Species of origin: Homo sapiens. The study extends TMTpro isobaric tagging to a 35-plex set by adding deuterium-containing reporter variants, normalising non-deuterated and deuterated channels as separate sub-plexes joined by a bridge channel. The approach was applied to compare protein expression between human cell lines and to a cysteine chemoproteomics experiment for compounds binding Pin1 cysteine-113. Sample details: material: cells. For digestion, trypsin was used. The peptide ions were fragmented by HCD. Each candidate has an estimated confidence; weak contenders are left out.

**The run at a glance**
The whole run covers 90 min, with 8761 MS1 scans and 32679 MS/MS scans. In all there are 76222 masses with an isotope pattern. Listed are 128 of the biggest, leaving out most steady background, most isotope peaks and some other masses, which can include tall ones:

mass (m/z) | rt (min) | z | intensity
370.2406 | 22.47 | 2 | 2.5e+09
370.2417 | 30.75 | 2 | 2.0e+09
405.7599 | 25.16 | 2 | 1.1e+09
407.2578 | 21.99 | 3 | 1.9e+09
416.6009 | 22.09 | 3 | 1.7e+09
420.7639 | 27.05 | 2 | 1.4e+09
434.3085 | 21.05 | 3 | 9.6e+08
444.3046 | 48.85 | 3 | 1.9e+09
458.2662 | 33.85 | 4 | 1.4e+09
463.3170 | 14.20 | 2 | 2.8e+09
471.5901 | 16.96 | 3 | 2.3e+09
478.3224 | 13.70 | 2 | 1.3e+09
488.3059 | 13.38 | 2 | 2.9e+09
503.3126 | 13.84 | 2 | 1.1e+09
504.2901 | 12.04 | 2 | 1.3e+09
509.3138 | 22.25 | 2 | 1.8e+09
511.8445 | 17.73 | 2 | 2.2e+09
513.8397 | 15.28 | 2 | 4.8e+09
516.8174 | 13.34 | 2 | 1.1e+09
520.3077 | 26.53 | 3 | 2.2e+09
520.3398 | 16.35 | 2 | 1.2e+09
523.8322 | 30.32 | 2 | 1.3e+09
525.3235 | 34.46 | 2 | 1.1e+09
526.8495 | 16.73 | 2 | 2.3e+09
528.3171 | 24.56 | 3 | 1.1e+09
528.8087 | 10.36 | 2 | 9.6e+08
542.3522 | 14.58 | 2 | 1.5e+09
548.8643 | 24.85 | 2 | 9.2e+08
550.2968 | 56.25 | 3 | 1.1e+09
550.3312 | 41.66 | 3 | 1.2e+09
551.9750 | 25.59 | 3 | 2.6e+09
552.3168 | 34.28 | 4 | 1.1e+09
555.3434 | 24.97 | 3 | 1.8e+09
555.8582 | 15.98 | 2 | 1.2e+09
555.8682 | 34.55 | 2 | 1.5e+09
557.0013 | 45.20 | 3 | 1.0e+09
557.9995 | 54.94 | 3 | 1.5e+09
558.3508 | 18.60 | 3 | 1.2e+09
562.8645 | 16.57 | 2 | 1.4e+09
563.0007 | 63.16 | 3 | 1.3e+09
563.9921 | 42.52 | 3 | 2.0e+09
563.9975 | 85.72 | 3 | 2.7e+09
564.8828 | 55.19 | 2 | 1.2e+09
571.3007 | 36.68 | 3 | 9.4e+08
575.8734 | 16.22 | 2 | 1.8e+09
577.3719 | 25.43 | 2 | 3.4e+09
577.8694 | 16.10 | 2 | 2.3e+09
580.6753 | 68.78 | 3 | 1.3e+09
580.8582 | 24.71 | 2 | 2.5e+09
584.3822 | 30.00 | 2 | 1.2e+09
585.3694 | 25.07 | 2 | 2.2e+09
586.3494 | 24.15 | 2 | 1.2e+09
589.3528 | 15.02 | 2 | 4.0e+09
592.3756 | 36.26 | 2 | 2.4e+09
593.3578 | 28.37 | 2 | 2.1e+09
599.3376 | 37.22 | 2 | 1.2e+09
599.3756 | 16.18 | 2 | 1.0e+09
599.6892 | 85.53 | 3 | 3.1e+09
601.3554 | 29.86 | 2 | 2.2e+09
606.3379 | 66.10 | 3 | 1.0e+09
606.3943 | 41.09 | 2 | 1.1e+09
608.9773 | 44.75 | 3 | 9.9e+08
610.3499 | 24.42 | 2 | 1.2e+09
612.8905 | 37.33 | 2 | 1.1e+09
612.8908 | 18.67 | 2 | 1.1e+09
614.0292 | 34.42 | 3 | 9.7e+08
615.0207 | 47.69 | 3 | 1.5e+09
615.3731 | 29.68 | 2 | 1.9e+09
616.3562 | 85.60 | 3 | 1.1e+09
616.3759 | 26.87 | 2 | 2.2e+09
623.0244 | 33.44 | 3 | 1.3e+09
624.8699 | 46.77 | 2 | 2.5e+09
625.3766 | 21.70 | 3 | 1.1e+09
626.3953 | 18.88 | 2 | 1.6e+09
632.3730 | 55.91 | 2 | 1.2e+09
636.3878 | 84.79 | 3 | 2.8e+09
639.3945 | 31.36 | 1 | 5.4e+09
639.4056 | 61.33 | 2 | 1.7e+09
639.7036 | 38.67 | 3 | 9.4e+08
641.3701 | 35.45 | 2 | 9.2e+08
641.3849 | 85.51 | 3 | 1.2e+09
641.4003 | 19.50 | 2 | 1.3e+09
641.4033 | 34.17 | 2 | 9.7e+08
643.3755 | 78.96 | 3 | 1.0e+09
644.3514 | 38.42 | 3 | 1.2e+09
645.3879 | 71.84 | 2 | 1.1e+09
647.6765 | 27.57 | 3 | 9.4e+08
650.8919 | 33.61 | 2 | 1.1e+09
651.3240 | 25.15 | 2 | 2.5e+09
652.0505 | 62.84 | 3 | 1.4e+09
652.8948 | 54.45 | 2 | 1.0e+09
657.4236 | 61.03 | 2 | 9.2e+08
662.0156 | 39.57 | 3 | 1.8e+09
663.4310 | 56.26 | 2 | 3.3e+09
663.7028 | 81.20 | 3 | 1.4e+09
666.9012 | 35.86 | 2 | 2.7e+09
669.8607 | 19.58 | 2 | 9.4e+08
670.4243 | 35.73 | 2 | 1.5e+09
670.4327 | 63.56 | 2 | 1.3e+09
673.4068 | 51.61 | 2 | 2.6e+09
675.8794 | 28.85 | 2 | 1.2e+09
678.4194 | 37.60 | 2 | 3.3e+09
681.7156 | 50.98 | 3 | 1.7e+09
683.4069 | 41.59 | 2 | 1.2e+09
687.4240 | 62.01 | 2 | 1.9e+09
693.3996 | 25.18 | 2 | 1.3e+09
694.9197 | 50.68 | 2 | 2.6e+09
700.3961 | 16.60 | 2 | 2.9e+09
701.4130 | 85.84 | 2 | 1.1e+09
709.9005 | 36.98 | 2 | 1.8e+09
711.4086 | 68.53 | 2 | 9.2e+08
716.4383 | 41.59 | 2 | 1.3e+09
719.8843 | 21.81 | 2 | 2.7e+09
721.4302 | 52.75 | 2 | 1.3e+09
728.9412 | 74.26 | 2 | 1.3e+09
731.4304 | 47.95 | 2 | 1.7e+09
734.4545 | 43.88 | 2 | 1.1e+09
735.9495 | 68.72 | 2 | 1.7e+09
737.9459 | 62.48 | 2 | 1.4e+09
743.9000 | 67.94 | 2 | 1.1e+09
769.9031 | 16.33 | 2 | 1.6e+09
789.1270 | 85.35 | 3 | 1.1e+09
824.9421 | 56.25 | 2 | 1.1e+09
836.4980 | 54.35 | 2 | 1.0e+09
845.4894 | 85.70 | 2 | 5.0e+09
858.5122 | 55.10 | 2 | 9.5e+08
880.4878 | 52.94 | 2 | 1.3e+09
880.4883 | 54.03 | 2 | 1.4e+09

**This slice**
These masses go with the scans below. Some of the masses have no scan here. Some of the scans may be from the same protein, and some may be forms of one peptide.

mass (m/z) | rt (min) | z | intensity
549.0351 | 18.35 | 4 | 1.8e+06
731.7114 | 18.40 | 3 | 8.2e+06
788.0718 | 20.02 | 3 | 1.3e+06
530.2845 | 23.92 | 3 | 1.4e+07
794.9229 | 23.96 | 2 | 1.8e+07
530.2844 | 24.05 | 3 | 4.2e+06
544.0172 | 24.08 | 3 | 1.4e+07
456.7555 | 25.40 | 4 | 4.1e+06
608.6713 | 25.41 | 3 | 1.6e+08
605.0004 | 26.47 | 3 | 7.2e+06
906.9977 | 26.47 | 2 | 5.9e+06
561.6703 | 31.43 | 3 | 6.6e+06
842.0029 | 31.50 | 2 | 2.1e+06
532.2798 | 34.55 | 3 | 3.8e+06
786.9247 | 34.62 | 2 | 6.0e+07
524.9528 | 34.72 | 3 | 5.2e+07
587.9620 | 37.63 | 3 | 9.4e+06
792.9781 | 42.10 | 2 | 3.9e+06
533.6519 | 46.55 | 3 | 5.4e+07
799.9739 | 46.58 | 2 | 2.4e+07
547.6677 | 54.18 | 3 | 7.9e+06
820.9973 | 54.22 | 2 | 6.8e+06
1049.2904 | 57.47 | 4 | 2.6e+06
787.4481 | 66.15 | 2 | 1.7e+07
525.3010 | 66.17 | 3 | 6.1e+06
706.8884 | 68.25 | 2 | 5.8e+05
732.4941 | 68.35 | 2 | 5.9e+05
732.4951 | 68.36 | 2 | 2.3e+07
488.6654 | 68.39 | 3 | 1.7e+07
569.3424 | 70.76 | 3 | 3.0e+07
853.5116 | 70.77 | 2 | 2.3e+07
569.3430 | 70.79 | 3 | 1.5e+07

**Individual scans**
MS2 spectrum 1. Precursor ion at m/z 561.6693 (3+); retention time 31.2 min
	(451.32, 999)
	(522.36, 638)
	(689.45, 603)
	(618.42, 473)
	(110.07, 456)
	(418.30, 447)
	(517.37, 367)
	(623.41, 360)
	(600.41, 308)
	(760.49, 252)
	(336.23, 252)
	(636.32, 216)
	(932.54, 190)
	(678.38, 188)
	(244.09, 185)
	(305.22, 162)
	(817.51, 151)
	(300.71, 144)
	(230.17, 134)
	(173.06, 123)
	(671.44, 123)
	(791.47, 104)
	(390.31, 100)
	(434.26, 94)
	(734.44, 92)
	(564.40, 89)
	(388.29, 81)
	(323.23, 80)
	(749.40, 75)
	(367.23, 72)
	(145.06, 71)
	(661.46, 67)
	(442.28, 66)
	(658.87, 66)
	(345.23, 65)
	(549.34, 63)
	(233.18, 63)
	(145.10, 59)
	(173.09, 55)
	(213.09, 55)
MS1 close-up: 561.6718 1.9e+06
Identified fragments: y1 +K(+304.21) 451.32; y2 +A 522.36; y3 +T 623.41; b1 +(+304.21)-L 418.30; b2 +V 517.37; b3 +T 618.42; b4 +A 689.45; b5 +A 760.49; b6 +G 817.51; b7 +D 932.54; y4-NH3 734.44; y4-H2O^2+ 367.23; b3-H2O 600.41; b4-H2O 671.44; a1 390.31; a4 661.46; int. GD-CO 145.06; int. TA-CO 145.10; int. GD 173.06; int. TA 173.09; int. DQ 244.09; intact tag 305.22
Peptide call: (+304.21)-LVTAAGDQTAK(+304.21) (confident, 99%)

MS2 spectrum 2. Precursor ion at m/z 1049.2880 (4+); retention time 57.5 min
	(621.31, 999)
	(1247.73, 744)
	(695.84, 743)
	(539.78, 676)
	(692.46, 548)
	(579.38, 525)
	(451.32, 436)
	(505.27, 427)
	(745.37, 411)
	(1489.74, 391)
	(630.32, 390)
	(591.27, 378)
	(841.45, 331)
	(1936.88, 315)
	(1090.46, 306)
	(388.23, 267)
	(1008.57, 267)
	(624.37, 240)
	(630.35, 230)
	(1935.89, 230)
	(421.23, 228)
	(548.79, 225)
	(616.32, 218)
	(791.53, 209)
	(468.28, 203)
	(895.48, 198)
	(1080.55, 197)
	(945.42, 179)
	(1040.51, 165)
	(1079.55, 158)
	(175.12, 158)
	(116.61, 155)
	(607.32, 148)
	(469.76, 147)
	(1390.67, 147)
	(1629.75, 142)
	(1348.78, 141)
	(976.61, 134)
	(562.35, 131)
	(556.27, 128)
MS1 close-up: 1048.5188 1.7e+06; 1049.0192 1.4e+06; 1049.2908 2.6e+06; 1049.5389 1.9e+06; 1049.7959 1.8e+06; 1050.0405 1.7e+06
Identified fragments: y1 +K(+304.21) 451.32; y2 +Q 579.38; y3 +I 692.46; y4 +V 791.53; y6 +GQ 976.61; y9 +PSS 1247.73; y9^2+ 624.37; y10 +T 1348.78; b3 +(+304.21)-SHT 630.35; b5 +PN 841.45; b5^2+ 421.23; b6^2+ +P 469.76; b7^2+ +A 505.27; b8^2+ +S 548.79; b9^2+ +Y 630.32; b10 +M 1390.67; b10^2+ 695.84; b11 +V 1489.74; b11^2+ 745.37; y2-NH3 562.35; b8-NH3 1079.55; b8-H2O^2+ 539.78; b9-H2O^2+ 621.31; b30-NH3^2+ 1629.75; int. PSSGQV 556.27; b8-NH3 M+1 1080.55
Peptide call: (+304.21)-SHTPNPASYMVPSSASTSVN(+0.98)NPVSQTPSSGQVIQK(+304.21) (unlikely, 35%) / (+304.21)-SHTPNPASYMVPSSASTSVNN(+0.98)PVSQTPSSGQVIQK(+304.21) (unlikely, 35%) / (+304.21)-SHTPNPASYMVPSSASTSVNNPVSQTPSSGQVIQK(+304.21) via the M+1 peak (unlikely, 10%) / (+304.21)-SHTPNPASYMVPSSASTSVNNPVSQ(+0.98)TPSSGQVIQK(+304.21) (unlikely, 5%)
Deamidation and a 13C precursor both add about 1 Da.

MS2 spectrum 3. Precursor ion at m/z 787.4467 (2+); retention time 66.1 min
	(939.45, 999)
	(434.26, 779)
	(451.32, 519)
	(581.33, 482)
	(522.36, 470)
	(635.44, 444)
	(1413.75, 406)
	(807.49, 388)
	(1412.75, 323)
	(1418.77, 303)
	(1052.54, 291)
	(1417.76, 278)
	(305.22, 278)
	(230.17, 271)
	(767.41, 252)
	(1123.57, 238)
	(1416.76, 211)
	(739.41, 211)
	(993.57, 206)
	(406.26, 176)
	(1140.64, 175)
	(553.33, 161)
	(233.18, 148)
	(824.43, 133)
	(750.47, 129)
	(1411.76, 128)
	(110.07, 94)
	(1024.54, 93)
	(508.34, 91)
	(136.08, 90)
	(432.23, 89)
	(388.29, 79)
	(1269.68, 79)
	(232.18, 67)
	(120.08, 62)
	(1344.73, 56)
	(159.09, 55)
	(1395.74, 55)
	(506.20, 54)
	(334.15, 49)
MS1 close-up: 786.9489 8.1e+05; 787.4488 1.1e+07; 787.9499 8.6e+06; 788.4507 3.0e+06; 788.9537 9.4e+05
Identified fragments: y1 +K(+304.21) 451.32; y2 +A 522.36; y3 +I 635.44; y4 +D 750.47; y5 +G 807.49; y6 +W 993.57; y7 +F 1140.64; b1 +(+304.21)-E 434.26; b2 +F 581.33; b3 +W 767.41; b4 +G 824.43; b5 +D 939.45; b6 +I 1052.54; b7 +A 1123.57; a1 406.26; a2 553.33; a3 739.41; a6 1024.54; int. FW 334.15; int. FWGD 506.20; imm F 120.08; imm W 159.09; intact tag 305.22
Peptide call: (+304.21)-EFWGDIAK(+304.21) (confident, 99%)

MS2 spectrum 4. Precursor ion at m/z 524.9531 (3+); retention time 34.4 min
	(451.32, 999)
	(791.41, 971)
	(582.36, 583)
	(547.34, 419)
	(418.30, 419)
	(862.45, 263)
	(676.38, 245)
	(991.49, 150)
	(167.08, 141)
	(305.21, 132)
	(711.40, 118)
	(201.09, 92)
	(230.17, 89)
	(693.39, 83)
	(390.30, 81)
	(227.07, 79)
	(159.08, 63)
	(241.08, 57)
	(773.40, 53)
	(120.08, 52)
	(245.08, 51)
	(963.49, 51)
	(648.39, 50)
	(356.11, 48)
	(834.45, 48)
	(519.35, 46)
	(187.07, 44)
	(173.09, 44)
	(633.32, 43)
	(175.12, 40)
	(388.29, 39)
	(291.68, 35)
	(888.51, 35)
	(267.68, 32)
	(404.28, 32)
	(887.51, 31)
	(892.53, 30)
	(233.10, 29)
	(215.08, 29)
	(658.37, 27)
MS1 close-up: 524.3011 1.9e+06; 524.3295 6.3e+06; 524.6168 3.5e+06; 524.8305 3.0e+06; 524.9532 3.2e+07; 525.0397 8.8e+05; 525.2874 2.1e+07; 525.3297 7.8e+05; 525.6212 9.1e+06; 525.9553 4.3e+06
Identified fragments: y1 +K(+304.21) 451.32; y2 +M 582.36; y2^2+ 291.68; y3 +E 711.40; b1 +(+304.21)-L 418.30; b2 +E 547.34; b3 +E 676.38; b4 +D 791.41; b5 +A 862.45; b6 +E 991.49; y3-H2O 693.39; b3-H2O 658.37; b4-H2O 773.40; a1 390.30; a2 519.35; a3 648.39; a5 834.45; a6 963.49; int. DA-CO 159.08; int. AE-CO 173.09; int. DA 187.07; int. AE 201.09; int. ED-H2O 227.07; int. ED 245.08; intact tag 305.21
Peptide call: (+304.21)-LEEDAEMK(+304.21) (confident, 99%)

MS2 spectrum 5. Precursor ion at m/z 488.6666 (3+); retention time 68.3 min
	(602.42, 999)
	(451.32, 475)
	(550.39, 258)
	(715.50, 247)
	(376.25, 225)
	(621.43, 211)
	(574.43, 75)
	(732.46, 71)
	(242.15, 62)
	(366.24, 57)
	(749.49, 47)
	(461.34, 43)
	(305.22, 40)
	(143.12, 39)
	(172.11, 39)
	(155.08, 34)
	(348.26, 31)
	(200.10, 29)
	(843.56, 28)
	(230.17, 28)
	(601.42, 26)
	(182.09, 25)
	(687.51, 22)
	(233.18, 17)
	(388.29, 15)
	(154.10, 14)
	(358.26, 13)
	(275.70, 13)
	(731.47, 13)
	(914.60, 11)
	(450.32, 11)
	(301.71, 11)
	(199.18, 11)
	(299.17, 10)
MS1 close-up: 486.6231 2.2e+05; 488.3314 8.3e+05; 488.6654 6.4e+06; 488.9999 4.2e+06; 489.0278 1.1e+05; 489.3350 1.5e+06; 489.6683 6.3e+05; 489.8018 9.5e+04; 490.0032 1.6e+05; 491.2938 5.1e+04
Identified fragments: y1 +K(+304.21) 451.32; y2 +V 550.39; y2^2+ 275.70; y3 +A 621.43; y4 +Q 749.49; b1 +(+304.21)-A 376.25; b3 +LL 602.42; b4 +I 715.50; b5 +Q 843.56; b6 +A 914.60; y4-H2O 731.47; y4-NH3 732.46; a1 348.26; a2 461.34; a3 574.43; a4 687.51; int. QA-CO 172.11; int. QA 200.10; int. IQ 242.15; int. QAV 299.17; intact tag 305.22
Peptide call: (+304.21)-ALLIQAVK(+304.21) (confident, 99%)

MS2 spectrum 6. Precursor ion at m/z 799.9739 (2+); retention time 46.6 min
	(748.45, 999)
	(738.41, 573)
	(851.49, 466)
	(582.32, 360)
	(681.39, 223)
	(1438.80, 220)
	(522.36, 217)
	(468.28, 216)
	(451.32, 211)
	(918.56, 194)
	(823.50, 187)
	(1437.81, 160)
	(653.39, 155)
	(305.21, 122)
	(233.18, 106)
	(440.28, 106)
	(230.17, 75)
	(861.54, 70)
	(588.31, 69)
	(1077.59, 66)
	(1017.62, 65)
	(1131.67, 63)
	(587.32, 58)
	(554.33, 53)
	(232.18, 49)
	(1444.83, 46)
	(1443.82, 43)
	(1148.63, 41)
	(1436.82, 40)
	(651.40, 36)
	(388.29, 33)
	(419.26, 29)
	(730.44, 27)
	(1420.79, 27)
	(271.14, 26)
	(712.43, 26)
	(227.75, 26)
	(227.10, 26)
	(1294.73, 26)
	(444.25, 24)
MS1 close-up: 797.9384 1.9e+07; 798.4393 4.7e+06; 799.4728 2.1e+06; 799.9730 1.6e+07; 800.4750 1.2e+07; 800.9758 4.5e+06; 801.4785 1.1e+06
Identified fragments: y1 +K(+304.21) 451.32; y2 +A 522.36; y3 +E 651.40; y4 +P 748.45; y5 +L 861.54; y6 +G 918.56; y7 +V 1017.62; y8 +N 1131.67; b1 +(+304.21)-Y 468.28; b2 +N 582.32; b3 +V 681.39; b4 +G 738.41; b5 +L 851.49; b7 +PE 1077.59; b8 +A 1148.63; y4-H2O 730.44; a1 440.28; a2 554.33; a3 653.39; a5 823.50; int. PE 227.10; int. NVG 271.14; intact tag 305.21
Peptide call: (+304.21)-YNVGLPEAK(+304.21) (confident, 99%)

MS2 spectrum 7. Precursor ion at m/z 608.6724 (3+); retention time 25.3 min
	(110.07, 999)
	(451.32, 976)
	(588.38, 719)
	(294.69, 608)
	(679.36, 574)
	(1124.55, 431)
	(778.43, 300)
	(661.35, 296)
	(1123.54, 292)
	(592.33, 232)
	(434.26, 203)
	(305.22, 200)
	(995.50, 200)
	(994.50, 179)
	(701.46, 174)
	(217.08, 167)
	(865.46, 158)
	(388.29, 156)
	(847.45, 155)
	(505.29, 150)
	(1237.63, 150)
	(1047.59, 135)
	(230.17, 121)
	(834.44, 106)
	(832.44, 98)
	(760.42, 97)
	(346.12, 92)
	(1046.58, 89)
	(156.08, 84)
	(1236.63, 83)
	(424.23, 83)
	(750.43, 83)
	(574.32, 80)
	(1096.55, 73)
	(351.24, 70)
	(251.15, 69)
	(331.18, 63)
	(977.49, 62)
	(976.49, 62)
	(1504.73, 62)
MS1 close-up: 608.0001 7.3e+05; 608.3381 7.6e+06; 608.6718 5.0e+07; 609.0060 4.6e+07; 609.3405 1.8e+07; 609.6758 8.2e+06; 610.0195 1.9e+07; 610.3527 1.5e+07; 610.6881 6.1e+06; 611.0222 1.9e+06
Identified fragments: y1 +K(+304.21) 451.32; y2 +H 588.38; y2^2+ 294.69; y3 +L 701.46; y3^2+ 351.24; y6 +SEE 1046.58; b1 +(+304.21)-E 434.26; b2 +A 505.29; b3 +S 592.33; b4 +S 679.36; b5 +V 778.43; b6 +S 865.46; b7 +E 994.50; b8 +E 1123.54; b9 +L 1236.63; b3-H2O 574.32; b4-H2O 661.35; b5-H2O 760.42; b6-H2O 847.45; b7-H2O 976.49; a5 750.43; int. SE 217.08; int. LH 251.15; int. SEE 346.12; imm H 110.07; intact tag 305.22; b7-H2O M+1 977.49; b7 M+1 995.50
Peptide call: (+304.21)-EASSVSEELHK(+304.21) (confident, 99%)

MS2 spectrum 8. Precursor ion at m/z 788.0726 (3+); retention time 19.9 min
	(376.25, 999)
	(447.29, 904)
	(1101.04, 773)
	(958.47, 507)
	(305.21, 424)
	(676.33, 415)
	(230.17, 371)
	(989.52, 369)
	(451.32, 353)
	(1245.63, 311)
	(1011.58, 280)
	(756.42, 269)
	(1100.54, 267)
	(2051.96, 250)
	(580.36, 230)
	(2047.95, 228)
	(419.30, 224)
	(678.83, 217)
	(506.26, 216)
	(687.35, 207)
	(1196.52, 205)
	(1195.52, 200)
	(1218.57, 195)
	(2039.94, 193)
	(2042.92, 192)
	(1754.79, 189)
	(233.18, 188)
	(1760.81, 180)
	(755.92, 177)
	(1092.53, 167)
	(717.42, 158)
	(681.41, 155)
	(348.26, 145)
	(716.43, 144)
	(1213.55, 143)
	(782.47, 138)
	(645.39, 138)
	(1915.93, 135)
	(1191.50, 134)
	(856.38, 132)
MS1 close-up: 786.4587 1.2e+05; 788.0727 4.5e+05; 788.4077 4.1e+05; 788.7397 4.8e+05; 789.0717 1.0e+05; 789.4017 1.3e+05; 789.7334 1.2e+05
Identified fragments: y1 +K(+304.21) 451.32; y2 +E 580.36; y3 +T 681.41; y4 +T 782.47; y9 1245.63; y10^2+ +Q 687.35; y16 1915.93; y16^2+ 958.47; b1 +(+304.21)-A 376.25; b2 +A 447.29; b4 +PT 645.39; b5 +A 716.43; b8 +ASD 989.52; y10-NH3^2+ 678.83; a1 348.26; a2 419.30; intact tag 305.21
Peptide call: (+304.21)-AAPTAASDQPDSAATTEK(+304.21) and a sodium ion in place of a proton (+21.982 Da), position not fixed by the fragments (probable, 90%)

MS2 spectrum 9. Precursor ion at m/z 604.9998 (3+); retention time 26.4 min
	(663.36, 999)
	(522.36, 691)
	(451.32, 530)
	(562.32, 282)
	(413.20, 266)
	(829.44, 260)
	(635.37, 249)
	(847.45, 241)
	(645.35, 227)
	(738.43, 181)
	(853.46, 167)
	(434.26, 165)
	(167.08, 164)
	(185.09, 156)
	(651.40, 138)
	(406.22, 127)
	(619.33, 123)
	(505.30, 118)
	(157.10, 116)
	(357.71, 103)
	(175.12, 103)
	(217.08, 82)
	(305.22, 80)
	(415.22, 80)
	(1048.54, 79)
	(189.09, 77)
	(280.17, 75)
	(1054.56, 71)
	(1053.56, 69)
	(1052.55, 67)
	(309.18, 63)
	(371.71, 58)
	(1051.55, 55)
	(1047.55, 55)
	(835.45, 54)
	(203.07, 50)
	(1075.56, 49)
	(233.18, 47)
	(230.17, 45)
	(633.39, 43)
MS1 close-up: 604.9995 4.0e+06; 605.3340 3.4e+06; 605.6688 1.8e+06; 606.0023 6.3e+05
Identified fragments: y1 +K(+304.21) 451.32; y2 +A 522.36; y3 +E 651.40; y4 +S 738.43; y5 +D 853.46; b1 +(+304.21)-E 434.26; b2 +A 505.30; b3 +G 562.32; b4 +T 663.36; b6 +PS 847.45; b8 +LD 1075.56; y3-H2O 633.39; y5-H2O 835.45; b4-H2O 645.35; b6-H2O 829.44; a4 635.37; int. PS-CO 157.10; int. PS-H2O 167.08; int. PS 185.09; int. SE-CO 189.09; int. DS 203.07; int. SE 217.08; int. PSLD 413.20; intact tag 305.22
Peptide call: (+304.21)-EAGTPSLDSEAK(+304.21) (confident, 99%)

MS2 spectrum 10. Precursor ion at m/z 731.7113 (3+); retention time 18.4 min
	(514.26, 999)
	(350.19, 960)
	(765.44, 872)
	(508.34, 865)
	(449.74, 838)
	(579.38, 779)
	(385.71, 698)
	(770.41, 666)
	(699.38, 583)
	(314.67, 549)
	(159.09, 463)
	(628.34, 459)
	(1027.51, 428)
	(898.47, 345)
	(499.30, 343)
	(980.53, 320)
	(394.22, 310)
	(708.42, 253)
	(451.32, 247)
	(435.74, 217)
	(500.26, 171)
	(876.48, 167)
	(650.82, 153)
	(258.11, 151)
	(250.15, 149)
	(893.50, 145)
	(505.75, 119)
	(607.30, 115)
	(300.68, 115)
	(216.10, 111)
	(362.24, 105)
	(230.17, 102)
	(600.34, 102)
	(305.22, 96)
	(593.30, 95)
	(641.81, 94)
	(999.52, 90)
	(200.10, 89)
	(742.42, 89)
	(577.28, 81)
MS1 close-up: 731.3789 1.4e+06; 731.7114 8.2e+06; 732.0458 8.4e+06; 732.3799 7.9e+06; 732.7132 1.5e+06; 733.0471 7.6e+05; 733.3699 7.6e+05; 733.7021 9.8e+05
Identified fragments: y1 +K(+304.21) 451.32; y2 +G 508.34; y3 +A 579.38; y4 +E 708.42; y5 +G 765.44; y6 +Q 893.50; y7 +S 980.53; b1 +(+304.21)-G 362.24; b2 +H 499.30; b2^2+ 250.15; b3 +E 628.34; b3^2+ 314.67; b4 +A 699.38; b4^2+ 350.19; b5 +A 770.41; b5^2+ 385.71; b6 +Q 898.47; b6^2+ 449.74; b7 +E 1027.51; b7^2+ 514.26; b8^2+ +W 607.30; b9^2+ +S 650.82; y6-NH3 876.48; b7-NH3^2+ 505.75; b9-H2O^2+ 641.81; a3 600.34; a5 742.42; a7 999.52; int. AQ 200.10; int. SQ 216.10; int. QE 258.11; imm W 159.09; intact tag 305.22
Peptide call: (+304.21)-GHEAAQEWSQGEAGK(+304.21) (confident, 99%)

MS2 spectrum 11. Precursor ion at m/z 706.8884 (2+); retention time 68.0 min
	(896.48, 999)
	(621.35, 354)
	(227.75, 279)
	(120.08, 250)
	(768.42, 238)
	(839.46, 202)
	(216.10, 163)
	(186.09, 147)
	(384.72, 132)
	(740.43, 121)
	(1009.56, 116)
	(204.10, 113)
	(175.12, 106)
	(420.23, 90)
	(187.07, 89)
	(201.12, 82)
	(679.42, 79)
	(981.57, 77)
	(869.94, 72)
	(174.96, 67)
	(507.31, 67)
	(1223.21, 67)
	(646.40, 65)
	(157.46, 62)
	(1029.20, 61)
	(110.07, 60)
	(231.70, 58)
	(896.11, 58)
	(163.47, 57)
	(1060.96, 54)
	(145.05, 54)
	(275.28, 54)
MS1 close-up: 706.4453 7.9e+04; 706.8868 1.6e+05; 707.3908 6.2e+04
Identified fragments: -
Peptide call: not identified

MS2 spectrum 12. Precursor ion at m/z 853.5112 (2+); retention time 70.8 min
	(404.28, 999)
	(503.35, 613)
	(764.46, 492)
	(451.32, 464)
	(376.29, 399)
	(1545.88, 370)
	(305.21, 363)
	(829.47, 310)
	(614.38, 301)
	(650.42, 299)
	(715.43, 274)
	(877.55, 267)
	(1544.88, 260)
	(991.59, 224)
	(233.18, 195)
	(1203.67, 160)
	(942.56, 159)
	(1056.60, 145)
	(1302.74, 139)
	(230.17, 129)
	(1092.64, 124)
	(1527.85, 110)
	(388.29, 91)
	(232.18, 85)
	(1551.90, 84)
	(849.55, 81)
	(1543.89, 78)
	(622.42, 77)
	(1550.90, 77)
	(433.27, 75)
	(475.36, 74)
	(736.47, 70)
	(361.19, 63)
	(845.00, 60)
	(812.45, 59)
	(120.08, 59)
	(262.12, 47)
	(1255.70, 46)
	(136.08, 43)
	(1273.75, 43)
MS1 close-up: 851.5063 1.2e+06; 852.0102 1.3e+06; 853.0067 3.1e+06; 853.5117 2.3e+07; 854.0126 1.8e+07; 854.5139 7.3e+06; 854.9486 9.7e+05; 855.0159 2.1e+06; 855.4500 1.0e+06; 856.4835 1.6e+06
Identified fragments: y1 +K(+304.21) 451.32; y2 +Y 614.38; y3 +T 715.43; y4 +N 829.47; y5 +L 942.56; y6 +N 1056.60; y7 +F 1203.67; y8 +V 1302.74; b1 +(+304.21)-V 404.28; b2 +V 503.35; b3 +F 650.42; b4 +N 764.46; b5 +L 877.55; b6 +N 991.59; b7 +T 1092.64; b8 +Y 1255.70; y4-NH3 812.45; a1 376.29; a2 475.36; a3 622.42; a4 736.47; a5 849.55; prec-NH3^2+ 845.00; int. FN 262.12; int. VFN 361.19; imm F 120.08; imm Y 136.08; intact tag 305.21
Peptide call: (+304.21)-VVFNLNTYK(+304.21) (confident, 99%)

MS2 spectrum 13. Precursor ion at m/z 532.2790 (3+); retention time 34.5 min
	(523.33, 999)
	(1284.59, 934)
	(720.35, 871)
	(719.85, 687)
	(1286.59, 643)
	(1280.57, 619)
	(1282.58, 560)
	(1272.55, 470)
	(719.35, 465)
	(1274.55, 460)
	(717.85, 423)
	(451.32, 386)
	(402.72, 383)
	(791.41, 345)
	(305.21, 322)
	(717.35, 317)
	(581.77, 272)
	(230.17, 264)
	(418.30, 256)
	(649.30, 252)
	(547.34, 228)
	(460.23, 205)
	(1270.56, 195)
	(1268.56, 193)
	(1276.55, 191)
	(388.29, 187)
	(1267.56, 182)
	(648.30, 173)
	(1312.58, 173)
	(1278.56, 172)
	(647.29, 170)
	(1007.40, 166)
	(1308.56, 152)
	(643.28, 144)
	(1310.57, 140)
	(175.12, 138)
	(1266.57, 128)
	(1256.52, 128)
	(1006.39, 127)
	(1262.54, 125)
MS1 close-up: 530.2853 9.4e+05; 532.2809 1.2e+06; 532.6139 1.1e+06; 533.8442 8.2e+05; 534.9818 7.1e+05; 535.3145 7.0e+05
Identified fragments: y1 +K(+304.21) 451.32; y4^2+ +AE(+21.98)M 402.72; y5^2+ +D 460.23; b1 +(+304.21)-L 418.30; b2 +E 547.34; b4 +ED 791.41; intact tag 305.21
Peptide call: (+304.21)-LEEDAEMK(+304.21) + a sodium ion in place of a proton (+21.982 Da) (site open) (possible, 40%)

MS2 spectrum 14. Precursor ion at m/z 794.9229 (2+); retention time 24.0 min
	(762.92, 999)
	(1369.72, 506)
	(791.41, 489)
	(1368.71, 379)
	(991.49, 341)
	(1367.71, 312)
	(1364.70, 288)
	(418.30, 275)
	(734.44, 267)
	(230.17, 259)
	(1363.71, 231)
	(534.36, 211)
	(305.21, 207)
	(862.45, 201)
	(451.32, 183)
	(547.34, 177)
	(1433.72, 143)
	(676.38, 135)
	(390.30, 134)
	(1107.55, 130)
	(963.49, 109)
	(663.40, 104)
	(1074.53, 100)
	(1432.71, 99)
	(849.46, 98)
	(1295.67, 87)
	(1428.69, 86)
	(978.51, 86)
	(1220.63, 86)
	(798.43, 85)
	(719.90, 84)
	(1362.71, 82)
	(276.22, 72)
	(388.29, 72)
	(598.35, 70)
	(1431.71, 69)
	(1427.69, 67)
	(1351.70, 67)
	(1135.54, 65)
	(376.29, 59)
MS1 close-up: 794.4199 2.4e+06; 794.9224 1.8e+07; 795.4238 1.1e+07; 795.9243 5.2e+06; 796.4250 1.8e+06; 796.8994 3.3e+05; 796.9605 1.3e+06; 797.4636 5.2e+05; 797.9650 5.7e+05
Compared with scan 4, this peptide measures about 15.99 Da heavier. Shared peaks include scan 4's b1, b2, b3, b4, b5, b6 and y1. Moved by the same mass: scan 4's y2 to 598.35.
Identified fragments: y1 +K(+304.21) 451.32; y2 +M(+15.99) 598.35; y4 +AE 798.43; b1 +(+304.21)-L 418.30; b2 +E 547.34; b3 +E 676.38; b4 +D 791.41; b5 +A 862.45; b6 +E 991.49; y2-CH4SO 534.36; y3-CH4SO 663.40; y4-CH4SO 734.44; y5-CH4SO 849.46; y6-CH4SO 978.51; y7-CH4SO 1107.55; b7-CH4SO 1074.53; a1 390.30; a6 963.49; prec-CH4SO^2+ 762.92; intact tag 305.21
Peptide call: (+304.21)-LEEDAEM(+15.99)K(+304.21) (confident, 99%)

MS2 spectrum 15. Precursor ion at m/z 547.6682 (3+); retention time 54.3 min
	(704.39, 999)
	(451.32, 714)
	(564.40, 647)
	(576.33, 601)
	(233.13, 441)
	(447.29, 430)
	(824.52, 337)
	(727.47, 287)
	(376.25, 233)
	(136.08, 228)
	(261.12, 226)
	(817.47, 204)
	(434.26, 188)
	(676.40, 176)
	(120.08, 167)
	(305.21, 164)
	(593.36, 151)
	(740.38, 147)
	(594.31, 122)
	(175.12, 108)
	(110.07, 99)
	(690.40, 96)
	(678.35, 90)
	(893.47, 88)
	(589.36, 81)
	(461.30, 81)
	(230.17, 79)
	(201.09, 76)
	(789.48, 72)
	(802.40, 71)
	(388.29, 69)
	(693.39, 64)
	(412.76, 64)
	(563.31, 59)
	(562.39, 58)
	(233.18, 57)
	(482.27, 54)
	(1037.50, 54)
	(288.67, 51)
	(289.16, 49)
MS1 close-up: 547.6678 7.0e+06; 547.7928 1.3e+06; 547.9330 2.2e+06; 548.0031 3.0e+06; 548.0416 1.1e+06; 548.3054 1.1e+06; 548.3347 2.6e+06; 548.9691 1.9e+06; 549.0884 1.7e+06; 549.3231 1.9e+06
Identified fragments: y1 +K(+304.21) 451.32; y2 +L 564.40; y3 +Y 727.47; y4 +P 824.52; y4^2+ 412.76; b1 +(+304.21)-A 376.25; b2 +A 447.29; b3 +E 576.33; b4 +Q 704.39; b5 +L 817.47; a4 676.40; a5 789.48; int. AE 201.09; int. PY-CO 233.13; int. PY 261.12; imm Y 136.08; intact tag 305.21
Peptide call: (+304.21)-AAEQLPYLK(+304.21) (confident, 99%)

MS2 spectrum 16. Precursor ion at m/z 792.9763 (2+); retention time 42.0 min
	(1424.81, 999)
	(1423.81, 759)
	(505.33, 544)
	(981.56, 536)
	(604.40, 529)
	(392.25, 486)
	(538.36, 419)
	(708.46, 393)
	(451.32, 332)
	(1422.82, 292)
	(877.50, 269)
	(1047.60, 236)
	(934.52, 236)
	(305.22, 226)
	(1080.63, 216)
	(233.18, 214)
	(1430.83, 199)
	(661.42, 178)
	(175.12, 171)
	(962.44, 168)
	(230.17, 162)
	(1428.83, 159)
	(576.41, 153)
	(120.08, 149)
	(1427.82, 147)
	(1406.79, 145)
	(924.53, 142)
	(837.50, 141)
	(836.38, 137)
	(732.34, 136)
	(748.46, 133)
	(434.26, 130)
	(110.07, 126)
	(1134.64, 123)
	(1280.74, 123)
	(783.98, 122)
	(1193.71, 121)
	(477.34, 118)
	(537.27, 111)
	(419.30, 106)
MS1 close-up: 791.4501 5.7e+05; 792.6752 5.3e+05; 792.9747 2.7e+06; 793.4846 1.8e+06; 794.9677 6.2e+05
Identified fragments: y1 +K(+304.21) 451.32; y2 +S 538.36; y4 +GL 708.46; y5 +E 837.50; y6 +S 924.53; y7 +G 981.56; y8 +V 1080.63; y9 +L 1193.71; b1 +(+304.21)-S 392.25; b2 +L 505.33; b3 +V 604.40; b4 +G 661.42; b5 +S 748.46; b6 +E 877.50; b7 +G 934.52; b8 +L 1047.60; b9 +S 1134.64; a2 477.34; a3 576.41; prec-H2O^2+ 783.98; intact tag 305.22
Peptide call: (+304.21)-SLVGSEGLSK(+304.21) (confident, 99%)

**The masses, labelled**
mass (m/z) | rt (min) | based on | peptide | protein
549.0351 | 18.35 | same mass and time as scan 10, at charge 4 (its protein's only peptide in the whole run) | (+304.21)-GHEAAQEWSQGEAGK(+304.21) | TUT1 (rests on one peptide)
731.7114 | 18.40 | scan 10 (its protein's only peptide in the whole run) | (+304.21)-GHEAAQEWSQGEAGK(+304.21) | TUT1 (rests on one peptide)
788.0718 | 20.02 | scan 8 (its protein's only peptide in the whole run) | (+304.21)-AAPTAASDQPDSAATTEK(+304.21), carrying a sodium ion in place of a proton (+21.982 Da) at an undetermined site | PYM1 (rests on one peptide)
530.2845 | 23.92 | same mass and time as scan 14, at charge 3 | (+304.21)-LEEDAEM(+15.99)K(+304.21) | SSB
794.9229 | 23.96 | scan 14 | (+304.21)-LEEDAEM(+15.99)K(+304.21) | SSB
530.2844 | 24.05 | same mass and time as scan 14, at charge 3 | (+304.21)-LEEDAEM(+15.99)K(+304.21) | SSB
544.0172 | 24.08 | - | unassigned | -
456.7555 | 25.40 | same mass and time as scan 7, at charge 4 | (+304.21)-EASSVSEELHK(+304.21) | FTO
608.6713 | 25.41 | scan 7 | (+304.21)-EASSVSEELHK(+304.21) | FTO
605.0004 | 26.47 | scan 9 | (+304.21)-EAGTPSLDSEAK(+304.21) | BCL9L
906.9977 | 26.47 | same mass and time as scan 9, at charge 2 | (+304.21)-EAGTPSLDSEAK(+304.21) | BCL9L
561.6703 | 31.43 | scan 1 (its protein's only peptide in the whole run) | (+304.21)-LVTAAGDQTAK(+304.21) | DTL (rests on one peptide)
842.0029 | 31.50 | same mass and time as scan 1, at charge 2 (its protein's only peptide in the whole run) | (+304.21)-LVTAAGDQTAK(+304.21) | DTL (rests on one peptide)
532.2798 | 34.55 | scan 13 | (+304.21)-LEEDAEMK(+304.21) plus a sodium ion in place of a proton (+21.982 Da), site not determined (only a guess) | SSB, if the peptide is right
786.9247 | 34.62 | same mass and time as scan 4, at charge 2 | (+304.21)-LEEDAEMK(+304.21) | SSB
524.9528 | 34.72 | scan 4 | (+304.21)-LEEDAEMK(+304.21) | SSB
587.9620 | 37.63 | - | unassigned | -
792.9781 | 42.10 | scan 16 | (+304.21)-SLVGSEGLSK(+304.21) | BCL9L
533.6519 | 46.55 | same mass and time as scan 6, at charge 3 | (+304.21)-YNVGLPEAK(+304.21) | ITGA2
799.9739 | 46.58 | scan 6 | (+304.21)-YNVGLPEAK(+304.21) | ITGA2
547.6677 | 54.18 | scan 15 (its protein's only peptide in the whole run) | (+304.21)-AAEQLPYLK(+304.21) | PFKFB4 (rests on one peptide)
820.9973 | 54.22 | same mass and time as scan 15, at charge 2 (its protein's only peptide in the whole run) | (+304.21)-AAEQLPYLK(+304.21) | PFKFB4 (rests on one peptide)
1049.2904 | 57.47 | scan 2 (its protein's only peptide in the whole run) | (+304.21)-SHTPNPASYMVPSSASTSVN(+0.98)NPVSQTPSSGQVIQK(+304.21) (uncertain) | PAN3 (rests on one peptide)
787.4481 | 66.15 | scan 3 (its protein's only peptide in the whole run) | (+304.21)-EFWGDIAK(+304.21) | ACSS2 (rests on one peptide)
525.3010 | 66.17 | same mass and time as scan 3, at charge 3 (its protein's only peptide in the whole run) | (+304.21)-EFWGDIAK(+304.21) | ACSS2 (rests on one peptide)
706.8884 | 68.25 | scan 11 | unassigned | -
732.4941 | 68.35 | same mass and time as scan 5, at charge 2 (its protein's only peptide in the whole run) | (+304.21)-ALLIQAVK(+304.21) | TPRG1L (rests on one peptide)
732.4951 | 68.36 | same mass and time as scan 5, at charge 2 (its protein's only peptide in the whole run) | (+304.21)-ALLIQAVK(+304.21) | TPRG1L (rests on one peptide)
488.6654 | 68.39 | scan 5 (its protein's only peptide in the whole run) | (+304.21)-ALLIQAVK(+304.21) | TPRG1L (rests on one peptide)
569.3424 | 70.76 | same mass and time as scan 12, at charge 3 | (+304.21)-VVFNLNTYK(+304.21) | ITGA2
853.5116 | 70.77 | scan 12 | (+304.21)-VVFNLNTYK(+304.21) | ITGA2
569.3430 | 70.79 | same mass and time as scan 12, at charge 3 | (+304.21)-VVFNLNTYK(+304.21) | ITGA2

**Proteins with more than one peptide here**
- Scans 6 and 12: 2 peptides of Integrin alpha-2 (ITGA2, P17301). These scans cover residues 30-38 and 222-230 of its 1181 residues.
- Scans 9 and 16: 2 peptides of B-cell CLL/lymphoma 9-like protein (BCL9L, Q86UU0). These scans cover residues 126-137 and 392-401 of its 1499 residues.